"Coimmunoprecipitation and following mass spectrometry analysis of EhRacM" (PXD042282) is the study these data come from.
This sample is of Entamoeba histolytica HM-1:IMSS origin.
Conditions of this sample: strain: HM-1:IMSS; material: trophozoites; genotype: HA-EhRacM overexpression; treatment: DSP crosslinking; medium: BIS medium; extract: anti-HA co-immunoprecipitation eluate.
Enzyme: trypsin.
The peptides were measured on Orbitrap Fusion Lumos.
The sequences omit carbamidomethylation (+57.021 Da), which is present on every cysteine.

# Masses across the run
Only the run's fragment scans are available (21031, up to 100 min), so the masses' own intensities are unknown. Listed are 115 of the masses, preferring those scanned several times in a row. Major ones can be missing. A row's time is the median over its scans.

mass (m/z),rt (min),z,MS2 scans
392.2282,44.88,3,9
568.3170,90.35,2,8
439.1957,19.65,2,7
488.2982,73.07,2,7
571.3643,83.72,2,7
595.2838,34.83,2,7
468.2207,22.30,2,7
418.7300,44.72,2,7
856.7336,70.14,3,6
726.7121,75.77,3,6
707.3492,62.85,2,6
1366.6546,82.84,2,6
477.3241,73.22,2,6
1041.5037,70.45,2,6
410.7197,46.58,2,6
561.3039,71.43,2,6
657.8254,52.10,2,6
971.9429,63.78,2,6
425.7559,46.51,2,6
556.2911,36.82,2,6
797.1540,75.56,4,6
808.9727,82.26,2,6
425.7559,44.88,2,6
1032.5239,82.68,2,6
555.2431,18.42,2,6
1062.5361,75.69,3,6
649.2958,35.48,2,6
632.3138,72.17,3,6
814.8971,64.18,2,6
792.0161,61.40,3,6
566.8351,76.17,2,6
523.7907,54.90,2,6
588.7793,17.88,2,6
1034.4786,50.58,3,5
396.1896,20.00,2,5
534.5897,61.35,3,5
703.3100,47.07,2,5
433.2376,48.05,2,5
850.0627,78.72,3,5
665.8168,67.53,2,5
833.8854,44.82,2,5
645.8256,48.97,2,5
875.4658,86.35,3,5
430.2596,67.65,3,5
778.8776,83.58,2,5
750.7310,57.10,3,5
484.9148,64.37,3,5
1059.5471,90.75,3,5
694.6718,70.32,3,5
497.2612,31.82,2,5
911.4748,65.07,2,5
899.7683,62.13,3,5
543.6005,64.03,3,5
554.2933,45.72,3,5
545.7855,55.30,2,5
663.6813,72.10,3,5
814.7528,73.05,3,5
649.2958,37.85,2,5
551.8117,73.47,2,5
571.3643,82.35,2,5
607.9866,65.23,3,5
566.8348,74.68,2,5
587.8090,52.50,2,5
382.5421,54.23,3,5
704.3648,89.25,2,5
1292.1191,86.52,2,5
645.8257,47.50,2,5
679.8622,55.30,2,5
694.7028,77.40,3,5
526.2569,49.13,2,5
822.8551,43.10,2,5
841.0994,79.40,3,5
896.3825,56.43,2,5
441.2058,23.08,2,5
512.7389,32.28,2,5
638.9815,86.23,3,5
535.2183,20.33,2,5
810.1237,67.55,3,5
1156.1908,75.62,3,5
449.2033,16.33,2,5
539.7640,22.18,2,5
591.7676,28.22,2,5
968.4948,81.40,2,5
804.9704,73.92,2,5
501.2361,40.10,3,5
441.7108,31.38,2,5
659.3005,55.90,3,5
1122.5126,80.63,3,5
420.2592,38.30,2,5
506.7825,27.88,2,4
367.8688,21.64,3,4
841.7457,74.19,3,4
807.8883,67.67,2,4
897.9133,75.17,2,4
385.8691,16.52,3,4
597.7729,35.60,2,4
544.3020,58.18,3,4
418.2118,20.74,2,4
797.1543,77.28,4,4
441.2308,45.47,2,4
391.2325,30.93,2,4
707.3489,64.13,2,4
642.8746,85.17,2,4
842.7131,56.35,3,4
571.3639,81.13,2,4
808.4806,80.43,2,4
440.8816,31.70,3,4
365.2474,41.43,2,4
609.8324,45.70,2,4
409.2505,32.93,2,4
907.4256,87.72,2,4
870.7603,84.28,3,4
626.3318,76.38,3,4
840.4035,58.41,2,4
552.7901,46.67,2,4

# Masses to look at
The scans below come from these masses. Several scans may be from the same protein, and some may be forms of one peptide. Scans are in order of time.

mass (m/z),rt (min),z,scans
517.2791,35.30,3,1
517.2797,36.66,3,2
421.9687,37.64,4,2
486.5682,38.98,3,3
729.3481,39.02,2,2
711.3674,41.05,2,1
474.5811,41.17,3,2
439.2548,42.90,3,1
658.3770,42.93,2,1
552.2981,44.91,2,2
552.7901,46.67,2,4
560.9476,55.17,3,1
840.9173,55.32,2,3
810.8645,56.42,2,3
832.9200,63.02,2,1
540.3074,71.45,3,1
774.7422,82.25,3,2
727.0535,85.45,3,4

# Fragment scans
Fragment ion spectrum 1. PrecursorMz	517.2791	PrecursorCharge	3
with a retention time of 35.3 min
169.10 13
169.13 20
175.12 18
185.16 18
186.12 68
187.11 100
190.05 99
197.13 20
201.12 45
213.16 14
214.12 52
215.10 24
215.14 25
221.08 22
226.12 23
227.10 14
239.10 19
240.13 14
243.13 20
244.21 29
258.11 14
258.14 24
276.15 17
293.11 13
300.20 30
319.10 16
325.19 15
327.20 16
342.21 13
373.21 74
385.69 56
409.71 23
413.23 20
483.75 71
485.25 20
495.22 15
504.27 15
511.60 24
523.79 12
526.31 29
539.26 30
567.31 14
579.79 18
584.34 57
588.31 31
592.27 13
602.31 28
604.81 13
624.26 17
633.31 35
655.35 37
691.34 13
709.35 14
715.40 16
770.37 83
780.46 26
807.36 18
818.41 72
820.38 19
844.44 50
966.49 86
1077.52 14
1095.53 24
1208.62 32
Marked peaks: 276.15: y2 +EK | 504.27: y4 +EV | 633.31: y5 +E | 770.37: y6 +H | 385.69: y6²⁺ | 966.49: y8 +PV | 483.75: y8²⁺ | 1095.53: y9 +E | 1208.62: y10 +L | 604.81: y10²⁺ | 342.21: b3 +KNV | 584.34: b5 +LE | 780.46: b7 +PV | 523.79: b9²⁺ +HE | 588.31: b10²⁺ +E | 258.14: y2-H2O | 1077.52: y9-H2O | 539.26: y9-H2O²⁺ | 226.12: b2-NH3 | 325.19: b3-NH3 | 567.31: b5-NH3 | 579.79: b10-NH3²⁺ | 511.60: prec-NH3³⁺ | 327.20: internal NVL | 495.22: internal VHEE | 592.27: internal PVHEE | 691.34: internal PVHEEV
Rank 1: KNVLEPVHEEVEK (99%)

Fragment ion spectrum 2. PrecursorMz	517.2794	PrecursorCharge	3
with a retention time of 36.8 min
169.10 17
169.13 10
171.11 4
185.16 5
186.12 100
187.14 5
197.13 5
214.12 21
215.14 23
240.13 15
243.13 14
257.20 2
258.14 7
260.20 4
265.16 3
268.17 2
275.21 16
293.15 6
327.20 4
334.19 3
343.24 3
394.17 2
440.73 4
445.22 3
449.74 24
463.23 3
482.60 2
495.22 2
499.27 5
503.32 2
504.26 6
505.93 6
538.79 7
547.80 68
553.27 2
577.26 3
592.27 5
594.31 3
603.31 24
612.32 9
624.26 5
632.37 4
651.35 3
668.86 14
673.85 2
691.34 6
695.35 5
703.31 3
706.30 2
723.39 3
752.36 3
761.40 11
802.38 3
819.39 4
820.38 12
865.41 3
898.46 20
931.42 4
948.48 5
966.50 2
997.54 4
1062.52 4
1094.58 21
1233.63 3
Marked peaks: 275.21: y2 +KK | 503.32: y4 +VE | 632.37: y5 +E | 761.40: y6 +E | 898.46: y7 +H | 449.74: y7²⁺ | 997.54: y8 +V | 499.27: y8²⁺ | 1094.58: y9 +P | 547.80: y9²⁺ | 612.32: y10²⁺ +E | 668.86: y11²⁺ +L | 214.12: b2 +NV | 327.20: b3 +L | 257.20: y2-H2O | 440.73: y7-H2O²⁺ | 538.79: y9-H2O²⁺ | 603.31: y10-H2O²⁺ | 186.12: a2 | 169.13: internal PV-CO | 197.13: internal PV | 215.14: internal LE-CO | 240.13: internal EK-H2O | 243.13: internal LE | 258.14: internal EK | 334.19: internal PVH | 463.23: internal EPVH | 495.22: internal VHEE | 592.27: internal PVHEE | 691.34: internal PVHEEV
Rank 1: NVLEPVHEEVEKK (99%)

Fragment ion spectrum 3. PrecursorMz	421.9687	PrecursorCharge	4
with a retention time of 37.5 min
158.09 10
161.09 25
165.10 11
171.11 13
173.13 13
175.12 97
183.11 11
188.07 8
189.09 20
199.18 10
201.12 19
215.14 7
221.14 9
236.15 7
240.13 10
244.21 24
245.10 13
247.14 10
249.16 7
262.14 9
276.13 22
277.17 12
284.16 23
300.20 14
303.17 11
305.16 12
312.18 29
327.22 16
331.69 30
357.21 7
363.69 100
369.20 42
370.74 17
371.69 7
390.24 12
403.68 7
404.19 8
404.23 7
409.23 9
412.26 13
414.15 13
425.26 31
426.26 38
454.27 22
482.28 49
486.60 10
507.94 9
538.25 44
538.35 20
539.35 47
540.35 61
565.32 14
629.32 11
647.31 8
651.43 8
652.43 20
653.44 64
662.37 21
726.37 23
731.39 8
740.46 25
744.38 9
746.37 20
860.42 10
Marked peaks: 175.12: y1 +R | 312.18: y2 +H | 369.20: y3 +G | 482.28: y4 +I | 629.32: y5 +M(+15.99) | 726.37: y6 +P | 363.69: y6²⁺ | 357.21: b3 +VKE | 746.37: b6 +LM(+15.99)E | 158.09: y1-NH3 | 565.32: y5-CH4SO | 662.37: y6-CH4SO | 331.69: y6-CH4SO²⁺
Rank 1: VKELM(+15.99)EVNPM(+15.99)IGHR (99%)

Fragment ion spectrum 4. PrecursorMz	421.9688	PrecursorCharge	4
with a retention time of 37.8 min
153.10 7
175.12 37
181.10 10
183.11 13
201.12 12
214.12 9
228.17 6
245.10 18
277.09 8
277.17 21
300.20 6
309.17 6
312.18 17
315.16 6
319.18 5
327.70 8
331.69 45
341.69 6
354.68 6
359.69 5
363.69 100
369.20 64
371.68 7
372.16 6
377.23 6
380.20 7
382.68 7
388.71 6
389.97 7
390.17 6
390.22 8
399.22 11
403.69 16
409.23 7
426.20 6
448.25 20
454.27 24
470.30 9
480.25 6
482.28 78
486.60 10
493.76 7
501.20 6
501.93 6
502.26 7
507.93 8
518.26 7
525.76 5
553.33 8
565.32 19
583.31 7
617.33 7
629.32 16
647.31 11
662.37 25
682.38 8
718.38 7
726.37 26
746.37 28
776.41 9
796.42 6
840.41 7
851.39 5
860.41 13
The same precursor as scan 3 and at about the same time. The peaks in common include scan 3's b6, y1, y2, y3, y4, y5, y6 and y6²⁺.
Marked peaks: 175.12: y1 +R | 312.18: y2 +H | 369.20: y3 +G | 482.28: y4 +I | 629.32: y5 +M(+15.99) | 315.16: y5²⁺ | 726.37: y6 +P | 363.69: y6²⁺ | 840.41: y7 +N | 228.17: b2 +VK | 470.30: b4 +EL | 617.33: b5 +M(+15.99) | 309.17: b5²⁺ | 746.37: b6 +E | 480.25: b8²⁺ +VN | 565.32: y5-CH4SO | 662.37: y6-CH4SO | 331.69: y6-CH4SO²⁺ | 776.41: y7-CH4SO | 525.76: y9-H2O²⁺ | 553.33: b5-CH4SO | 682.38: b6-CH4SO | 718.38: a6 | 214.12: internal VN | 245.10: internal PM(+15.99) | 277.09: internal M(+15.99)E | 372.16: internal ELM(+15.99)-H2O | 390.17: internal ELM(+15.99) | 518.26: internal KELM(+15.99)
Rank 1: VKELM(+15.99)EVNPM(+15.99)IGHR (99%)

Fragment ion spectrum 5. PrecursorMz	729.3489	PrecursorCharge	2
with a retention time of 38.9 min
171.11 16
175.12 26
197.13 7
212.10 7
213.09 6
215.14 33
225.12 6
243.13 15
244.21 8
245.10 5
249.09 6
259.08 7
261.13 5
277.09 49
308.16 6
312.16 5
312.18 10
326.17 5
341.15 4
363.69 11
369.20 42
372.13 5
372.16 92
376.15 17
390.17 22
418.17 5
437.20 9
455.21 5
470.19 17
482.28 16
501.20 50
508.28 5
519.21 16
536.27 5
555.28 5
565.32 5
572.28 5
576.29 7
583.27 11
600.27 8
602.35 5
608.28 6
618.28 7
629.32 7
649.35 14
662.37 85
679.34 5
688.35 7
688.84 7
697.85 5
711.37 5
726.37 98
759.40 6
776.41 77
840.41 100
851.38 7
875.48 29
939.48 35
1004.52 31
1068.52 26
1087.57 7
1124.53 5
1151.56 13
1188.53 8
Relative to scan 3, this peptide measures about 227.16 Da lighter. Shared peaks include scan 3's y1, y2, y3, y4, y5, y6 and y6²⁺. Shifted by that mass: scan 3's b6 to 519.21 (b4 here).
Marked peaks: 175.12: y1 +R | 312.18: y2 +H | 369.20: y3 +G | 482.28: y4 +I | 629.32: y5 +M(+15.99) | 726.37: y6 +P | 363.69: y6²⁺ | 840.41: y7 +N | 939.48: y8 +V | 1068.52: y9 +E | 608.28: y10²⁺ +M(+15.99) | 243.13: b2 +EL | 390.17: b3 +M(+15.99) | 519.21: b4 +E | 618.28: b5 +V | 565.32: y5-CH4SO | 662.37: y6-CH4SO | 776.41: y7-CH4SO | 875.48: y8-CH4SO | 1004.52: y9-CH4SO | 1151.56: y10-CH4SO | 576.29: y10-CH4SO²⁺ | 225.12: b2-H2O | 326.17: b3-CH4SO | 372.16: b3-H2O | 455.21: b4-CH4SO | 501.20: b4-H2O | 600.27: b5-H2O | 215.14: a2 | 171.11: internal IG | 212.10: internal NP | 245.10: internal PM(+15.99) | 249.09: internal M(+15.99)E-CO | 259.08: internal M(+15.99)E-H2O | 261.13: internal LM(+15.99) | 277.09: internal M(+15.99)E | 376.15: internal M(+15.99)EV
Rank 1: ELM(+15.99)EVNPM(+15.99)IGHR (99%)

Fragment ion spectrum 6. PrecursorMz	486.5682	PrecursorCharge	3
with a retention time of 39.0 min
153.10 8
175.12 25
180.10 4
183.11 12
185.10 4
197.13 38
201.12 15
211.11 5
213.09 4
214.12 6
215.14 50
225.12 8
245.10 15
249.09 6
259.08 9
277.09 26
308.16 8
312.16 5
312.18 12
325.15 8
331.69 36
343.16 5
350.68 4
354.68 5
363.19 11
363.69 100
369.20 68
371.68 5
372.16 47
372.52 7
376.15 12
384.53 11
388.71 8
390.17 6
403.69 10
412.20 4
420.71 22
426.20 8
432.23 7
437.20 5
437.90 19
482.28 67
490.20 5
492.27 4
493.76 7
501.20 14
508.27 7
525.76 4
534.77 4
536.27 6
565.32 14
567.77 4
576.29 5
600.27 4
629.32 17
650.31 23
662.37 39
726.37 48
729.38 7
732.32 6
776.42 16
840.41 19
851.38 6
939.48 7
The same neutral mass as scan 5, at another charge and at about the same time. Recurring here: scan 5's y2, y3, y4, y5, y6, y6²⁺, y7 and y8.
Marked peaks: 175.12: y1 +R | 312.18: y2 +H | 369.20: y3 +G | 185.10: y3²⁺ | 482.28: y4 +I | 629.32: y5 +M(+15.99) | 726.37: y6 +P | 363.69: y6²⁺ | 840.41: y7 +N | 420.71: y7²⁺ | 939.48: y8 +V | 534.77: y9²⁺ +E | 390.17: b3 +ELM(+15.99) | 732.32: b6 +EVN | 565.32: y5-CH4SO | 662.37: y6-CH4SO | 331.69: y6-CH4SO²⁺ | 776.42: y7-CH4SO | 388.71: y7-CH4SO²⁺ | 412.20: y7-NH3²⁺ | 525.76: y9-H2O²⁺ | 225.12: b2-H2O | 372.16: b3-H2O | 501.20: b4-H2O | 600.27: b5-H2O | 215.14: a2 | 214.12: internal VN | 245.10: internal PM(+15.99) | 249.09: internal M(+15.99)E-CO | 259.08: internal M(+15.99)E-H2O | 277.09: internal M(+15.99)E | 325.15: internal EVN-H2O | 343.16: internal EVN | 376.15: internal M(+15.99)EV | 490.20: internal M(+15.99)EVN
Rank 1: ELM(+15.99)EVNPM(+15.99)IGHR (99%)

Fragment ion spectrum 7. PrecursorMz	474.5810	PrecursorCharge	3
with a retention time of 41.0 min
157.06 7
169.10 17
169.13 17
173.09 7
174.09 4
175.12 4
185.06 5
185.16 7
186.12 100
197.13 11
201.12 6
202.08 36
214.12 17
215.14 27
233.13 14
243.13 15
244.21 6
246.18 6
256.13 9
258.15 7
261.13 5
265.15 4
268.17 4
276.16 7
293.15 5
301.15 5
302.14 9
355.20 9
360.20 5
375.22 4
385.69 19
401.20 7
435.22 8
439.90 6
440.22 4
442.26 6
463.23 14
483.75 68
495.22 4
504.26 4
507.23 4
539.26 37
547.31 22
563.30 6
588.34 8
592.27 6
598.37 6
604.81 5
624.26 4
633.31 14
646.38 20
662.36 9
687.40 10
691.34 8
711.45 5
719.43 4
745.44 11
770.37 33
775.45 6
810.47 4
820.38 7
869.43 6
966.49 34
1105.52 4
Compared with scan 1, this peptide measures about 128.09 Da lighter. Recurring here: scan 1's y2, y4, y5, y6, y6²⁺, y8, y8²⁺ and y10²⁺. Shifted by that mass: that scan's b3 to 214.12 (b2 here).
Marked peaks: 276.16: y2 +EK | 375.22: y3 +V | 504.26: y4 +E | 633.31: y5 +E | 770.37: y6 +H | 385.69: y6²⁺ | 869.43: y7 +V | 435.22: y7²⁺ | 966.49: y8 +P | 483.75: y8²⁺ | 604.81: y10²⁺ +LE | 214.12: b2 +NV | 258.15: y2-H2O | 539.26: y9-H2O²⁺ | 186.12: a2 | 169.13: internal PV-CO | 197.13: internal PV | 215.14: internal LE-CO | 243.13: internal LE | 463.23: internal EPVH | 495.22: internal VHEE | 592.27: internal PVHEE | 691.34: internal PVHEEV
Rank 1: NVLEPVHEEVEK (99%)
Likely interfering peptide: SNVVSDVVK [z=2] - 202.08: b2 | 246.18: y2 | 301.15: b3 | 547.31: y5 | 646.38: y6 | 745.44: y7

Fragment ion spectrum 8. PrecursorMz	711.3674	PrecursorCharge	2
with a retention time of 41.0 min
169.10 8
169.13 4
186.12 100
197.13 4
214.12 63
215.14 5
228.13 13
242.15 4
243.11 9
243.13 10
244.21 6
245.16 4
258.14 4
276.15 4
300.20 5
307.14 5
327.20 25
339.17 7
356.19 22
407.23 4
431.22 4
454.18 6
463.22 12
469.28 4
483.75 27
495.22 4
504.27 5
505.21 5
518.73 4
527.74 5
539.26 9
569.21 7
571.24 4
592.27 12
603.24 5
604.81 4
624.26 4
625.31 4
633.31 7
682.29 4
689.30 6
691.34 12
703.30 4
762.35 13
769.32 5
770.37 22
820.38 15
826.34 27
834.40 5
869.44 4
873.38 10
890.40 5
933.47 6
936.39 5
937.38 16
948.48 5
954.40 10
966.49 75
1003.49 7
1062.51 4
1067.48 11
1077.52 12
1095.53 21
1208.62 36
The same neutral mass as scan 7, at another charge and at about the same time. Shared peaks include that scan's y2, y4, y5, y6, y7, y8, y8²⁺ and y10²⁺.
Marked peaks: 276.15: y2 +EK | 504.27: y4 +EV | 633.31: y5 +E | 770.37: y6 +H | 869.44: y7 +V | 966.49: y8 +P | 483.75: y8²⁺ | 1095.53: y9 +E | 1208.62: y10 +L | 604.81: y10²⁺ | 214.12: b2 +NV | 327.20: b3 +L | 258.14: y2-H2O | 948.48: y8-H2O | 1077.52: y9-H2O | 539.26: y9-H2O²⁺ | 186.12: a2 | 169.13: internal PV-CO | 197.13: internal PV | 215.14: internal LE-CO | 243.13: internal LE | 495.22: internal VHEE | 592.27: internal PVHEE | 691.34: internal PVHEEV
Rank 1: NVLEPVHEEVEK (99%)
Likely interfering peptide: LNQLQGSIDM(+15.99)CK [z=2] - 228.13: b2 | 307.14: y2 | 356.19: b3 | 454.18: y3 | 469.28: b4 | 569.21: y4 | 682.29: y5 | 769.32: y6 | 826.34: y7 | 954.40: y8 | 1067.48: y9

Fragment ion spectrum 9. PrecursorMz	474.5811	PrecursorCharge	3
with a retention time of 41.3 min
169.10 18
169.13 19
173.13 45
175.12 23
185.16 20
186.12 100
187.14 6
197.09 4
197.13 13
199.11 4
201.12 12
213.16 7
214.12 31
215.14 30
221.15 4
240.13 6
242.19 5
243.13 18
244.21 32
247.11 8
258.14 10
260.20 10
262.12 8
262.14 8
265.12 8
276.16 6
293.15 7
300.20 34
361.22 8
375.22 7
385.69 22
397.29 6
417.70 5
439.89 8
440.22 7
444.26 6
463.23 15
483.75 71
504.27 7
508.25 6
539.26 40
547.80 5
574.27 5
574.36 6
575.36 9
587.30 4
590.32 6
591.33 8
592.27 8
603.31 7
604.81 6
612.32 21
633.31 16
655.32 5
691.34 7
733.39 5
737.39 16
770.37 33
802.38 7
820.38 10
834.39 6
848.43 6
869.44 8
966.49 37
Same precursor as scan 7 and at about the same time. Recurring here: that scan's y4, y5, y6, y6²⁺, y7, y8, y8²⁺ and y10²⁺.
Marked peaks: 276.16: y2 +EK | 375.22: y3 +V | 504.27: y4 +E | 633.31: y5 +E | 770.37: y6 +H | 385.69: y6²⁺ | 869.44: y7 +V | 966.49: y8 +P | 483.75: y8²⁺ | 604.81: y10²⁺ +LE | 214.12: b2 +NV | 258.14: y2-H2O | 539.26: y9-H2O²⁺ | 197.09: b2-NH3 | 186.12: a2 | 169.13: internal PV-CO | 185.16: internal VL-CO | 197.13: internal PV | 213.16: internal VL | 215.14: internal LE-CO | 243.13: internal LE | 463.23: internal EPVH | 592.27: internal PVHEE | 691.34: internal PVHEEV
Rank 1: NVLEPVHEEVEK (99%)

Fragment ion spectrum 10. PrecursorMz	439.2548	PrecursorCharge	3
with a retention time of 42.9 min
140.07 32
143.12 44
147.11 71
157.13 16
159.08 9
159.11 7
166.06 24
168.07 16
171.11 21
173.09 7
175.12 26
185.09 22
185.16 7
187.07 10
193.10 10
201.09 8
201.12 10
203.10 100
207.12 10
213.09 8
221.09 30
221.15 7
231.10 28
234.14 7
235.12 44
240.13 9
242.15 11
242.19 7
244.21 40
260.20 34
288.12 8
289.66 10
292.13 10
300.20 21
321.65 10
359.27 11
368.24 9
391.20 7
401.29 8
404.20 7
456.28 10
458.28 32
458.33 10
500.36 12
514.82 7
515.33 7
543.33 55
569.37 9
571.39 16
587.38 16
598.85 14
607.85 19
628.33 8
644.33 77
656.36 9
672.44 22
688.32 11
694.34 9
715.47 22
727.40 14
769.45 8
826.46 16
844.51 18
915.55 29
Marked peaks: 147.11: y1 +K | 260.20: y2 +L | 359.27: y3 +V | 458.33: y4 +V | 587.38: y5 +E | 715.47: y6 +K | 844.51: y7 +E | 915.55: y8 +A | 458.28: y8²⁺ | 514.82: y9²⁺ +L | 543.33: y10²⁺ +G | 607.85: y11²⁺ +E | 231.10: b2 +TE | 288.12: b3 +G | 242.19: y2-H2O | 569.37: y5-H2O | 598.85: y11-H2O²⁺ | 213.09: b2-H2O | 203.10: a2 | 242.15: internal GLA | 456.28: internal KEVV
Rank 1: TEGLAEKEVVLK (99%)

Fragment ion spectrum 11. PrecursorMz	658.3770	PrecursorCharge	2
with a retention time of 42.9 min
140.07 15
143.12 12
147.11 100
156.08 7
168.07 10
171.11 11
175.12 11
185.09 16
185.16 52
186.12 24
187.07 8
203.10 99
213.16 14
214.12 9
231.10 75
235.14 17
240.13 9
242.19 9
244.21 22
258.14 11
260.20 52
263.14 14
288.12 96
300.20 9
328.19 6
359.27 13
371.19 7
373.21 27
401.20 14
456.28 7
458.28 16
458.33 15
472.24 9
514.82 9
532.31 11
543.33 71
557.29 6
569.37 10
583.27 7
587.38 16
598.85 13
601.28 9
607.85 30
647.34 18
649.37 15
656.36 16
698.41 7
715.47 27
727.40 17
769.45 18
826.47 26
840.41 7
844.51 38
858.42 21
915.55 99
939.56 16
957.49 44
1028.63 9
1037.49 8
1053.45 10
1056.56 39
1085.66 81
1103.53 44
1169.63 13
Same neutral mass as scan 10, in a different charge state and at about the same time. The peaks in common include that scan's y5, y6, y7, y8, y8²⁺, y9²⁺, y10²⁺ and y11²⁺.
Marked peaks: 147.11: y1 +K | 260.20: y2 +L | 359.27: y3 +V | 458.33: y4 +V | 587.38: y5 +E | 715.47: y6 +K | 844.51: y7 +E | 915.55: y8 +A | 458.28: y8²⁺ | 1028.63: y9 +L | 514.82: y9²⁺ | 1085.66: y10 +G | 543.33: y10²⁺ | 607.85: y11²⁺ +E | 231.10: b2 +TE | 288.12: b3 +G | 401.20: b4 +L | 472.24: b5 +A | 601.28: b6 +E | 858.42: b8 +KE | 957.49: b9 +V | 1056.56: b10 +V | 1169.63: b11 +L | 242.19: y2-H2O | 569.37: y5-H2O | 598.85: y11-H2O²⁺ | 583.27: b6-H2O | 840.41: b8-H2O | 203.10: a2 | 373.21: a4 | 649.37: prec-H2O²⁺ | 143.12: internal GL-CO | 171.11: internal GL | 185.16: internal VL-CO | 187.07: internal EG | 213.16: internal VL | 240.13: internal EK-H2O | 258.14: internal EK | 328.19: internal EVV | 371.19: internal EGLA | 456.28: internal KEVV
Rank 1: TEGLAEKEVVLK (99%)

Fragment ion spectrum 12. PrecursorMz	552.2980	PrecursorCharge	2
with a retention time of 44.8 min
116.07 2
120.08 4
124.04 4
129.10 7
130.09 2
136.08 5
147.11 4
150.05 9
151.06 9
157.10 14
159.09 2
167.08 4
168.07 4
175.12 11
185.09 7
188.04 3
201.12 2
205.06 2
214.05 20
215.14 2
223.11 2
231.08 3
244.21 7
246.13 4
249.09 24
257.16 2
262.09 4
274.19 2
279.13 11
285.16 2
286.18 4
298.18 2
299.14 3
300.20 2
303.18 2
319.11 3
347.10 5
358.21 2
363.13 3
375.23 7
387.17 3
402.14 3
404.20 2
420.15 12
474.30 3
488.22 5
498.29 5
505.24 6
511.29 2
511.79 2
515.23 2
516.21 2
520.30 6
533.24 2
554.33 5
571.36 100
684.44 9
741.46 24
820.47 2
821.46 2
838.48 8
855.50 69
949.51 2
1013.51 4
Marked peaks: 175.12: y1 +R | 274.19: y2 +V | 375.23: y3 +T | 474.30: y4 +V | 571.36: y5 +P | 286.18: y5²⁺ | 684.44: y6 +L | 741.46: y7 +G | 855.50: y8 +N | 249.09: b2 +TM(+15.99) | 363.13: b3 +N | 420.15: b4 +G | 533.24: b5 +L | 257.16: y2-NH3 | 358.21: y3-NH3 | 554.33: y5-NH3 | 838.48: y8-NH3 | 185.09: b2-CH4SO | 231.08: b2-H2O | 299.14: b3-CH4SO | 402.14: b4-H2O | 515.23: b5-H2O | 516.21: b5-NH3 | 505.24: a5 | 520.30: prec-CH4SO²⁺ | 201.12: internal VT | 262.09: internal M(+15.99)N | 285.16: internal NGL | 298.18: internal PVT | 319.11: internal M(+15.99)NG
Rank 1: TM(+15.99)NGLPVTVR (99%)

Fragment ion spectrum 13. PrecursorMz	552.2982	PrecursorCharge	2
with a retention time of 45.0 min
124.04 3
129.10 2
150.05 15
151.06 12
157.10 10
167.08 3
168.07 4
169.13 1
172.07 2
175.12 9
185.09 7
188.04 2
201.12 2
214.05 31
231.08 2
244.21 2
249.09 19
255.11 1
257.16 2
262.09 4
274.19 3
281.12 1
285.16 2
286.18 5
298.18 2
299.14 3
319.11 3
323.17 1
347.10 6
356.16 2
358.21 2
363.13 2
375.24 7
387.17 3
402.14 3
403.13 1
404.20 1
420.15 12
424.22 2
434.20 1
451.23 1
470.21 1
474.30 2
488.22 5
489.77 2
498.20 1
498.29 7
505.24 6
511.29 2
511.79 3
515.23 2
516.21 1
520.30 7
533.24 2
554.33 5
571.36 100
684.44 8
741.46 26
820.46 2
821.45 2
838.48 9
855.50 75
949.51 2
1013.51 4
The same precursor as scan 12 and at about the same time. The peaks in common include that scan's y2, y3, y4, y5, y5²⁺, y6, y7 and y8.
Marked peaks: 175.12: y1 +R | 274.19: y2 +V | 375.24: y3 +T | 474.30: y4 +V | 571.36: y5 +P | 286.18: y5²⁺ | 684.44: y6 +L | 741.46: y7 +G | 855.50: y8 +N | 249.09: b2 +TM(+15.99) | 363.13: b3 +N | 420.15: b4 +G | 533.24: b5 +L | 257.16: y2-NH3 | 358.21: y3-NH3 | 554.33: y5-NH3 | 838.48: y8-NH3 | 185.09: b2-CH4SO | 231.08: b2-H2O | 299.14: b3-CH4SO | 356.16: b4-CH4SO | 402.14: b4-H2O | 403.13: b4-NH3 | 515.23: b5-H2O | 516.21: b5-NH3 | 505.24: a5 | 520.30: prec-CH4SO²⁺ | 172.07: internal NG | 201.12: internal VT | 262.09: internal M(+15.99)N | 285.16: internal NGL | 298.18: internal PVT | 319.11: internal M(+15.99)NG
Rank 1: TM(+15.99)NGLPVTVR (99%)

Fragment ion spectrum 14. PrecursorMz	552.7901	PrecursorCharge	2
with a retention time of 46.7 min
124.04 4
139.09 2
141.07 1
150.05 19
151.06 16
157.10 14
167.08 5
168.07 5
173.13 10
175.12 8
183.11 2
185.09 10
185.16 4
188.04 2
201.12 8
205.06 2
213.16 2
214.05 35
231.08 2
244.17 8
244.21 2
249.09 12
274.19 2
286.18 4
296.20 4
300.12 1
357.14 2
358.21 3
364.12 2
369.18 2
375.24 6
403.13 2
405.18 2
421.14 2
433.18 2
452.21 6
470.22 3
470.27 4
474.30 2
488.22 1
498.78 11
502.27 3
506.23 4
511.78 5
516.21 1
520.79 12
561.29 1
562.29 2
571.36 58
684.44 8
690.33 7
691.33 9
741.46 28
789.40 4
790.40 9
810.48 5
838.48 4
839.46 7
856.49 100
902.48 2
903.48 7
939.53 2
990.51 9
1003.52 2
Against scan 13, this peptide measures about 0.98 Da heavier. Recurring here: that scan's y1, y2, y3, y4, y5, y5²⁺, y6 and y7. Shifted by that mass: that scan's b3 to 364.12, b4 to 421.14, y8 to 856.49.
Marked peaks: 175.12: y1 +R | 274.19: y2 +V | 375.24: y3 +T | 474.30: y4 +V | 571.36: y5 +P | 286.18: y5²⁺ | 684.44: y6 +L | 741.46: y7 +G | 856.49: y8 +N(+0.98) | 1003.52: y9 +M(+15.99) | 502.27: y9²⁺ | 249.09: b2 +TM(+15.99) | 364.12: b3 +N(+0.98) | 421.14: b4 +G | 358.21: y3-NH3 | 838.48: y8-H2O | 839.46: y8-NH3 | 939.53: y9-CH4SO | 470.27: y9-CH4SO²⁺ | 185.09: b2-CH4SO | 231.08: b2-H2O | 300.12: b3-CH4SO | 357.14: b4-CH4SO | 403.13: b4-H2O | 470.22: b5-CH4SO | 516.21: b5-H2O | 520.79: prec-CH4SO²⁺ | 173.13: internal VT-CO | 183.11: internal VT-H2O | 201.12: internal VT | 433.18: internal M(+15.99)N(+0.98)GL
Rank 1: TM(+15.99)N(+0.98)GLPVTVR (99%)

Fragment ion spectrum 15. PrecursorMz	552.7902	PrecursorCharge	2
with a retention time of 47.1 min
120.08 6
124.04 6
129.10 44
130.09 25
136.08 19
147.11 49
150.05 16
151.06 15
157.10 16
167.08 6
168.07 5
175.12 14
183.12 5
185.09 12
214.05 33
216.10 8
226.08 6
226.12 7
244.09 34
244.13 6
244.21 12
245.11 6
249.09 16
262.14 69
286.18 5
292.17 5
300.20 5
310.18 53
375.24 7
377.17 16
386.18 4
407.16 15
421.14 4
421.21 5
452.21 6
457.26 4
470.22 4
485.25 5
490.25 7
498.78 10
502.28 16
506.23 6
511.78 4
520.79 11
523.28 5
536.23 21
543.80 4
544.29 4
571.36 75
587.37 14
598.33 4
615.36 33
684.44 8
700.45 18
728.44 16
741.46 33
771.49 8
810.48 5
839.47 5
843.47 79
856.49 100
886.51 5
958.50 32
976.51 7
The same precursor as scan 14 and at about the same time. The peaks in common include scan 14's b4, y1, y3, y5, y5²⁺, y6, y7 and y8.
Marked peaks: 175.12: y1 +R | 375.24: y3 +TV | 571.36: y5 +PV | 286.18: y5²⁺ | 684.44: y6 +L | 741.46: y7 +G | 856.49: y8 +N(+0.98) | 249.09: b2 +TM(+15.99) | 421.14: b4 +N(+0.98)G | 839.47: y8-NH3 | 185.09: b2-CH4SO | 470.22: b5-CH4SO | 520.79: prec-CH4SO²⁺
Rank 1: TM(+15.99)N(+0.98)GLPVTVR (99%)

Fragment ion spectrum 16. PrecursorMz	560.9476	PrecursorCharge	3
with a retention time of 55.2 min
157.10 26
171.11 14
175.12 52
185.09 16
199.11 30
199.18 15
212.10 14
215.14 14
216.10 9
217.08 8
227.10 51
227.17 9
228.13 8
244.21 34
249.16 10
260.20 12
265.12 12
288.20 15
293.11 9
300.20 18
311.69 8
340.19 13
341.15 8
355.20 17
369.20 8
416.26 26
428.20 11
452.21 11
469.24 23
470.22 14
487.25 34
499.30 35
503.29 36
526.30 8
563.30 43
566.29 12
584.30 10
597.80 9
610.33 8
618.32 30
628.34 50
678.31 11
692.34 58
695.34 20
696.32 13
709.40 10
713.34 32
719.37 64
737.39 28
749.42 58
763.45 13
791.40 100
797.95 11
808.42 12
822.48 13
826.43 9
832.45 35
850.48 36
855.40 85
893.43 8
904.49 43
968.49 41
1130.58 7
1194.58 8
Marked peaks: 175.12: y1 +R | 288.20: y2 +I | 416.26: y3 +Q | 563.30: y4 +M(+15.99) | 692.34: y5 +E | 855.40: y6 +Y | 428.20: y6²⁺ | 968.49: y7 +I | 1194.58: y9 +PE | 597.80: y9²⁺ | 171.11: b2 +LG | 487.25: b5 +TTN | 584.30: b6 +P | 713.34: b7 +E | 826.43: b8 +I | 499.30: y4-CH4SO | 628.34: y5-CH4SO | 791.40: y6-CH4SO | 904.49: y7-CH4SO | 1130.58: y9-CH4SO | 469.24: b5-H2O | 470.22: b5-NH3 | 566.29: b6-H2O | 695.34: b7-H2O | 696.32: b7-NH3 | 808.42: b8-H2O | 340.19: internal PEI | 341.15: internal NPE
Rank 1: LGTTNPEIYEM(+15.99)QIR (99%)
Likely interfering peptide: SPGERPIILTDSLQR [z=3] - 185.09: b2 | 503.29: y4 | 618.32: y5 | 719.37: y6 | 737.39: b7 | 832.45: y7 | 850.48: b8

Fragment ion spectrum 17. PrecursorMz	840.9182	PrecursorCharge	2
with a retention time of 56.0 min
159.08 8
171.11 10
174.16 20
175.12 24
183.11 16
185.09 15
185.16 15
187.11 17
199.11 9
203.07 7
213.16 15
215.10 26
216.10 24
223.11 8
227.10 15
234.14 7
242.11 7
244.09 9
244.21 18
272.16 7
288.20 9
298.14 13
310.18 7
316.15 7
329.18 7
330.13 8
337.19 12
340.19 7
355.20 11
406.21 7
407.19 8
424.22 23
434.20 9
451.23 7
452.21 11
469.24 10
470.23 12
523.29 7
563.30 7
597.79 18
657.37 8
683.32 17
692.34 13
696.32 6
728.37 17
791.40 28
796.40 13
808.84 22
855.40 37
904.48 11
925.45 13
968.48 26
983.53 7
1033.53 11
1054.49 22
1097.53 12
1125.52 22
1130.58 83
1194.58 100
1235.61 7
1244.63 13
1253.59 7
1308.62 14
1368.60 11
The same neutral mass as scan 16, at another charge. Shared peaks include scan 16's y1, y2, y4, y5, y6, y7, y9 and y9²⁺.
Marked peaks: 175.12: y1 +R | 288.20: y2 +I | 563.30: y4 +M(+15.99)Q | 692.34: y5 +E | 855.40: y6 +Y | 968.48: y7 +I | 1097.53: y8 +E | 1194.58: y9 +P | 597.79: y9²⁺ | 1308.62: y10 +N | 171.11: b2 +LG | 272.16: b3 +T | 791.40: y6-CH4SO | 904.48: y7-CH4SO | 1033.53: y8-CH4SO | 1130.58: y9-CH4SO | 1244.63: y10-CH4SO | 355.20: b4-H2O | 469.24: b5-H2O | 470.23: b5-NH3 | 696.32: b7-NH3 | 340.19: internal PEI
Rank 1: LGTTNPEIYEM(+15.99)QIR (99%)
Likely interfering peptide: VDVDQAEEICVNYK [z=2] - 215.10: b2 | 310.18: y2 | 424.22: y3 | 523.29: y4 | 683.32: y5 | 796.40: y6 | 925.45: y7 | 1054.49: y8 | 1125.52: y9 | 1253.59: y10 | 1368.60: y11

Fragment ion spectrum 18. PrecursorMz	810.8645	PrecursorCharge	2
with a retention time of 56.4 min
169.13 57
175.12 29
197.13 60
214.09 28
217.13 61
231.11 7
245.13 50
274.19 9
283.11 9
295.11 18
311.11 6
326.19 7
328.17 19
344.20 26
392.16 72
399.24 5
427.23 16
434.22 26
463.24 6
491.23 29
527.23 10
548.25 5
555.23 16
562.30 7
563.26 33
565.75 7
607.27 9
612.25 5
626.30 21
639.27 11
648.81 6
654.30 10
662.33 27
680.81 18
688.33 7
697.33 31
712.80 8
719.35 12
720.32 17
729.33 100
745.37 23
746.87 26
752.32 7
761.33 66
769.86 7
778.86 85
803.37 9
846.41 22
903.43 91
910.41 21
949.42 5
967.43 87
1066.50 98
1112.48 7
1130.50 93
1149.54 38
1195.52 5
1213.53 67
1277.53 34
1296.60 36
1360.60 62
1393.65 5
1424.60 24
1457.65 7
Marked peaks: 175.12: y1 +R | 274.19: y2 +V | 434.22: y3 +C | 563.26: y4 +E | 662.33: y5 +V | 910.41: y7 +TM(+15.99) | 967.43: y8 +G | 1130.50: y9 +Y | 565.75: y9²⁺ | 1277.53: y10 +M(+15.99) | 639.27: y10²⁺ | 1424.60: y11 +F | 712.80: y11²⁺ | 761.33: y12²⁺ +P | 197.13: b2 +VP | 344.20: b3 +F | 491.23: b4 +M(+15.99) | 654.30: b5 +Y | 745.37: y6-CH4SO | 846.41: y7-CH4SO | 903.43: y8-CH4SO | 949.42: y8-H2O | 1066.50: y9-CH4SO | 1112.48: y9-H2O | 1213.53: y10-CH4SO | 607.27: y10-CH4SO²⁺ | 1360.60: y11-CH4SO | 680.81: y11-CH4SO²⁺ | 1457.65: y12-CH4SO | 729.33: y12-CH4SO²⁺ | 752.32: y12-H2O²⁺ | 326.19: b3-H2O | 427.23: b4-CH4SO | 169.13: a2 | 463.24: a4 | 626.30: a5 | 778.86: prec-CH4SO²⁺ | 392.16: internal PFM(+15.99) | 555.23: internal PFM(+15.99)Y | 612.25: internal PFM(+15.99)YG
Rank 1: VPFM(+15.99)YGTM(+15.99)VECVR (99%)

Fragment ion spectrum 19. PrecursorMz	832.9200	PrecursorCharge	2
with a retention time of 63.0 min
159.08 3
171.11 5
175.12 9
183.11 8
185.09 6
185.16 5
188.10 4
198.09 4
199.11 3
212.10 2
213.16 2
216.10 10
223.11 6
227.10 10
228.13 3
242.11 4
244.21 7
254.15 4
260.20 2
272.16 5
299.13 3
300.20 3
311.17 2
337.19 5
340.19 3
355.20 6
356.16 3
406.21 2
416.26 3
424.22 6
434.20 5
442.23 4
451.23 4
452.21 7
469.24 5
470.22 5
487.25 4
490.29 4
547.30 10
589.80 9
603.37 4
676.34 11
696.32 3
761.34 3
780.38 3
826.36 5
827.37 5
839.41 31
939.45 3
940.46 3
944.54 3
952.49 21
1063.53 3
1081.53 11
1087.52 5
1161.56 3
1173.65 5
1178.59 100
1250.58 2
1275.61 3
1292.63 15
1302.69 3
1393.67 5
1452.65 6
Against scan 16, the neutral mass is about 16.00 Da lighter. Shared peaks include that scan's b2, b5, y1 and y3. Moved by the same mass: scan 16's y4 to 547.30, y5 to 676.34, y6 to 839.41, y7 to 952.49, y9 to 1178.59.
Marked peaks: 175.12: y1 +R | 416.26: y3 +QI | 547.30: y4 +M | 676.34: y5 +E | 839.41: y6 +Y | 952.49: y7 +I | 1081.53: y8 +E | 1178.59: y9 +P | 589.80: y9²⁺ | 1292.63: y10 +N | 1393.67: y11 +T | 171.11: b2 +LG | 272.16: b3 +T | 487.25: b5 +TN | 1063.53: y8-H2O | 1161.56: y9-NH3 | 1275.61: y10-NH3 | 254.15: b3-H2O | 355.20: b4-H2O | 469.24: b5-H2O | 470.22: b5-NH3 | 696.32: b7-NH3 | 159.08: internal GT | 188.10: internal TN-CO | 198.09: internal TN-H2O | 199.11: internal PE-CO | 212.10: internal NP | 216.10: internal TN | 227.10: internal PE | 340.19: internal PEI
Rank 1: LGTTNPEIYEMQIR (99%)

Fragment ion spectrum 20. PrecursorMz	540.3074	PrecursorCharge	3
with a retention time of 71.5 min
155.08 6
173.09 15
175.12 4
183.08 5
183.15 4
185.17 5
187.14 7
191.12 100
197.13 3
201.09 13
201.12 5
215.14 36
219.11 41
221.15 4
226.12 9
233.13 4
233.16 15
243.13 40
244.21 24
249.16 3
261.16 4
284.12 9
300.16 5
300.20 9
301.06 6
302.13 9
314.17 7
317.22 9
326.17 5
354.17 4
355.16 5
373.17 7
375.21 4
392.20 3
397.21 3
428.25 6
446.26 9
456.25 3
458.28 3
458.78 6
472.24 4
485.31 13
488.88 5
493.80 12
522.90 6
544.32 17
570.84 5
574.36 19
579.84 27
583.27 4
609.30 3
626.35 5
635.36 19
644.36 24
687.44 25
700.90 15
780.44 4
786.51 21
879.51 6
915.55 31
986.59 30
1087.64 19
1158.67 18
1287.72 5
Marked peaks: 317.22: y3 +GIK | 446.26: y4 +E | 574.36: y5 +K | 687.44: y6 +I | 786.51: y7 +V | 915.55: y8 +E | 458.28: y8²⁺ | 986.59: y9 +A | 493.80: y9²⁺ | 1087.64: y10 +T | 544.32: y10²⁺ | 1158.67: y11 +A | 579.84: y11²⁺ | 1287.72: y12 +E | 644.36: y12²⁺ | 700.90: y13²⁺ +L | 219.11: b2 +AF | 428.25: y4-H2O | 570.84: y11-H2O²⁺ | 635.36: y12-H2O²⁺ | 191.12: a2 | 155.08: internal AT-H2O | 173.09: internal AT | 183.08: internal EA-H2O | 201.09: internal EA | 215.14: internal LE-CO | 233.16: internal FL-CO | 243.13: internal LE | 261.16: internal FL | 284.12: internal EAT-H2O | 300.16: internal AEV | 302.13: internal EAT | 314.17: internal LEA | 373.17: internal EATA
Rank 1: AFLEATAEVIKEGIK (99%)

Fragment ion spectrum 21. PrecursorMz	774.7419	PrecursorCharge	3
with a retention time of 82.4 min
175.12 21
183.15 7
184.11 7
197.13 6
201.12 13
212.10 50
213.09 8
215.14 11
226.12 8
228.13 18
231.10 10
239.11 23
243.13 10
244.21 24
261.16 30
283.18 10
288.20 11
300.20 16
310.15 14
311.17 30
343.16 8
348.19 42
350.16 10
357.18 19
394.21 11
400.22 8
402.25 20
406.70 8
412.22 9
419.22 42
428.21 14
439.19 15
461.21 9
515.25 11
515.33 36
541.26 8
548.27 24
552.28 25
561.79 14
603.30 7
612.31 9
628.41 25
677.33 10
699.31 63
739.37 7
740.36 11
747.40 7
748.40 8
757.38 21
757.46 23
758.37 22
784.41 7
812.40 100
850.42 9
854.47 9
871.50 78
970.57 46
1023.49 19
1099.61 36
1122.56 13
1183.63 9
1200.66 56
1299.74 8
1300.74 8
Marked peaks: 175.12: y1 +R | 288.20: y2 +L | 402.25: y3 +N | 515.33: y4 +I | 628.41: y5 +L | 757.46: y6 +E | 871.50: y7 +N | 970.57: y8 +V | 1099.61: y9 +E | 1200.66: y10 +T | 1299.74: y11 +V | 239.11: b2 +TH | 310.15: b3 +A | 439.19: b4 +E | 552.28: b5 +I | 699.31: b6 +M(+15.99) | 350.16: b6²⁺ | 812.40: b7 +I | 406.70: b7²⁺ | 1023.49: b9 +PN | 1122.56: b10 +V | 561.79: b10²⁺ | 612.31: b11²⁺ +T | 854.47: y7-NH3 | 1183.63: y10-NH3 | 747.40: y13-NH3²⁺ | 748.40: b7-CH4SO | 603.30: b11-H2O²⁺ | 184.11: internal PN-CO | 201.12: internal VT | 212.10: internal PN | 213.09: internal TE-H2O | 215.14: internal EI-CO | 228.13: internal IN | 231.10: internal TE | 243.13: internal EI | 311.17: internal PNV | 343.16: internal EVN | 357.18: internal NEL | 412.22: internal PNVT | 541.26: internal PNVTE | 1300.74: y11+i
Rank 1: THAEIM(+15.99)IPNVTEVNELINLR (99%)

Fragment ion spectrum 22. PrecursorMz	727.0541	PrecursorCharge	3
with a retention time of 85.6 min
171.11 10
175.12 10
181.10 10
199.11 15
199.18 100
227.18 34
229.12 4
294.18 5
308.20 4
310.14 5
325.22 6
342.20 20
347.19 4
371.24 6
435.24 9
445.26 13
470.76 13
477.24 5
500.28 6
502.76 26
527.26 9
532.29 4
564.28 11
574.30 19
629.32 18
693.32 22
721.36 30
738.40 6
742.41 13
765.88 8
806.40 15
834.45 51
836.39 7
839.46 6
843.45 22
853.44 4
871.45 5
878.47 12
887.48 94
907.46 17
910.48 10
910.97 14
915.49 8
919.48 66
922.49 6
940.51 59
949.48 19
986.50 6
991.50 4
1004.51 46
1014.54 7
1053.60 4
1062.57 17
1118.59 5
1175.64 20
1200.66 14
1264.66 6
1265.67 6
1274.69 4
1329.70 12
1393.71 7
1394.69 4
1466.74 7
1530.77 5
Marked peaks: 175.12: y1 +R | 435.24: y3 +LM(+15.99) | 564.28: y4 +E | 693.32: y5 +E | 806.40: y6 +L | 907.46: y7 +T | 1004.51: y8 +P | 502.76: y8²⁺ | 1264.66: y10 +FL | 1393.71: y11 +E | 1530.77: y12 +H | 765.88: y12²⁺ | 919.48: y15²⁺ +PPL | 227.18: b2 +LL | 342.20: b3 +D | 915.49: b8 | 1062.57: b9 +F | 1175.64: b10 +L | 371.24: y3-CH4SO | 500.28: y4-CH4SO | 629.32: y5-CH4SO | 742.41: y6-CH4SO | 843.45: y7-CH4SO | 940.51: y8-CH4SO | 986.50: y8-H2O | 470.76: y8-CH4SO²⁺ | 1053.60: y9-CH4SO | 1200.66: y10-CH4SO | 1329.70: y11-CH4SO | 887.48: y15-CH4SO²⁺ | 910.48: y15-H2O²⁺ | 910.97: y15-NH3²⁺ | 199.18: a2 | 171.11: internal PT-CO | 181.10: internal PT-H2O | 199.11: internal PT | 229.12: internal LD | 308.20: internal PPL | 310.14: internal DPP | 445.26: internal PPLH | 477.24: internal PLHE | 527.26: internal LHEF | 574.30: internal PPLHE | 721.36: internal PPLHEF | 1265.67: y10+i
Rank 1: LLDPPLHEFLPTLEELM(+15.99)R (99%)

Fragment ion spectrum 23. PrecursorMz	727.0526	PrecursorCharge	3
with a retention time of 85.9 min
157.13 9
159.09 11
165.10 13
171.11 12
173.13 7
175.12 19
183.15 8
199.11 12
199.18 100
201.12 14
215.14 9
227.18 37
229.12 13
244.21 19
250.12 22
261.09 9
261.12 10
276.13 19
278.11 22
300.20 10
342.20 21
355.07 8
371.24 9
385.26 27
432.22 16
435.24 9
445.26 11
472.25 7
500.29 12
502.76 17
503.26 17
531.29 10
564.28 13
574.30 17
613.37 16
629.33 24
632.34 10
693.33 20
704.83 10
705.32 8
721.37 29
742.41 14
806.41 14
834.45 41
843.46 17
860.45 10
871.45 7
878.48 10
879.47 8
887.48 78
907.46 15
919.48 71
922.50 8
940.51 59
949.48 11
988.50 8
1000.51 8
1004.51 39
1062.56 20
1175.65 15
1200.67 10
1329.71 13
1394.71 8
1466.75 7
Same precursor as scan 22 and at about the same time. The peaks in common include that scan's y3, y4, y5, y6, y7, y8, y8²⁺ and y15²⁺.
Marked peaks: 175.12: y1 +R | 435.24: y3 +LM(+15.99) | 564.28: y4 +E | 693.33: y5 +E | 806.41: y6 +L | 907.46: y7 +T | 1004.51: y8 +P | 502.76: y8²⁺ | 919.48: y15²⁺ | 227.18: b2 +LL | 342.20: b3 +D | 1062.56: b9 | 1175.65: b10 +L | 371.24: y3-CH4SO | 500.29: y4-CH4SO | 629.33: y5-CH4SO | 742.41: y6-CH4SO | 843.46: y7-CH4SO | 940.51: y8-CH4SO | 1200.67: y10-CH4SO | 1329.71: y11-CH4SO | 887.48: y15-CH4SO²⁺ | 199.18: a2 | 445.26: internal PPLH | 574.30: internal PPLHE | 721.37: internal PPLHEF | 503.26: y8²⁺+i
Rank 1: LLDPPLHEFLPTLEELM(+15.99)R (99%)

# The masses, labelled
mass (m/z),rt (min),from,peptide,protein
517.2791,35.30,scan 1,KNVLEPVHEEVEK,PPDK
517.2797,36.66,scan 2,NVLEPVHEEVEKK,PPDK
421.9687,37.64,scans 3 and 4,VKELM(+15.99)EVNPM(+15.99)IGHR,PPDK
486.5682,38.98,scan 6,ELM(+15.99)EVNPM(+15.99)IGHR,PPDK
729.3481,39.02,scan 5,ELM(+15.99)EVNPM(+15.99)IGHR,PPDK
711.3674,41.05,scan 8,NVLEPVHEEVEK,PPDK
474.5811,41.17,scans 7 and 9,NVLEPVHEEVEK,PPDK
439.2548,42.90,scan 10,TEGLAEKEVVLK,PPDK
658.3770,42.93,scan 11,TEGLAEKEVVLK,PPDK
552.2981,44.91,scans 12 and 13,TM(+15.99)NGLPVTVR,PPDK
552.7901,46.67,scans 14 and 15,TM(+15.99)N(+0.98)GLPVTVR,PPDK
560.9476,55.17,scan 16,LGTTNPEIYEM(+15.99)QIR,PPDK
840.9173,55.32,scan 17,LGTTNPEIYEM(+15.99)QIR,PPDK
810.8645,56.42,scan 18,VPFM(+15.99)YGTM(+15.99)VECVR,PPDK
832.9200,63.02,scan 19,LGTTNPEIYEMQIR,PPDK
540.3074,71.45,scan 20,AFLEATAEVIKEGIK,PPDK
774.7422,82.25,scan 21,THAEIM(+15.99)IPNVTEVNELINLR,PPDK
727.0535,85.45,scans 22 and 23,LLDPPLHEFLPTLEELM(+15.99)R,PPDK

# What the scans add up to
- Scans 1, 2, 3, 4, 5, 6, 7, 8, 9, 10, 11, 12, 13, 14, 15, 16, 17, 18, 19, 20, 21, 22 and 23: 12 peptides of Pyruvate, phosphate dikinase (PPDK, P37213). These scans cover residues 608-635, 646-657, 659-672, 676-738 and 743-755 of its 885 residues.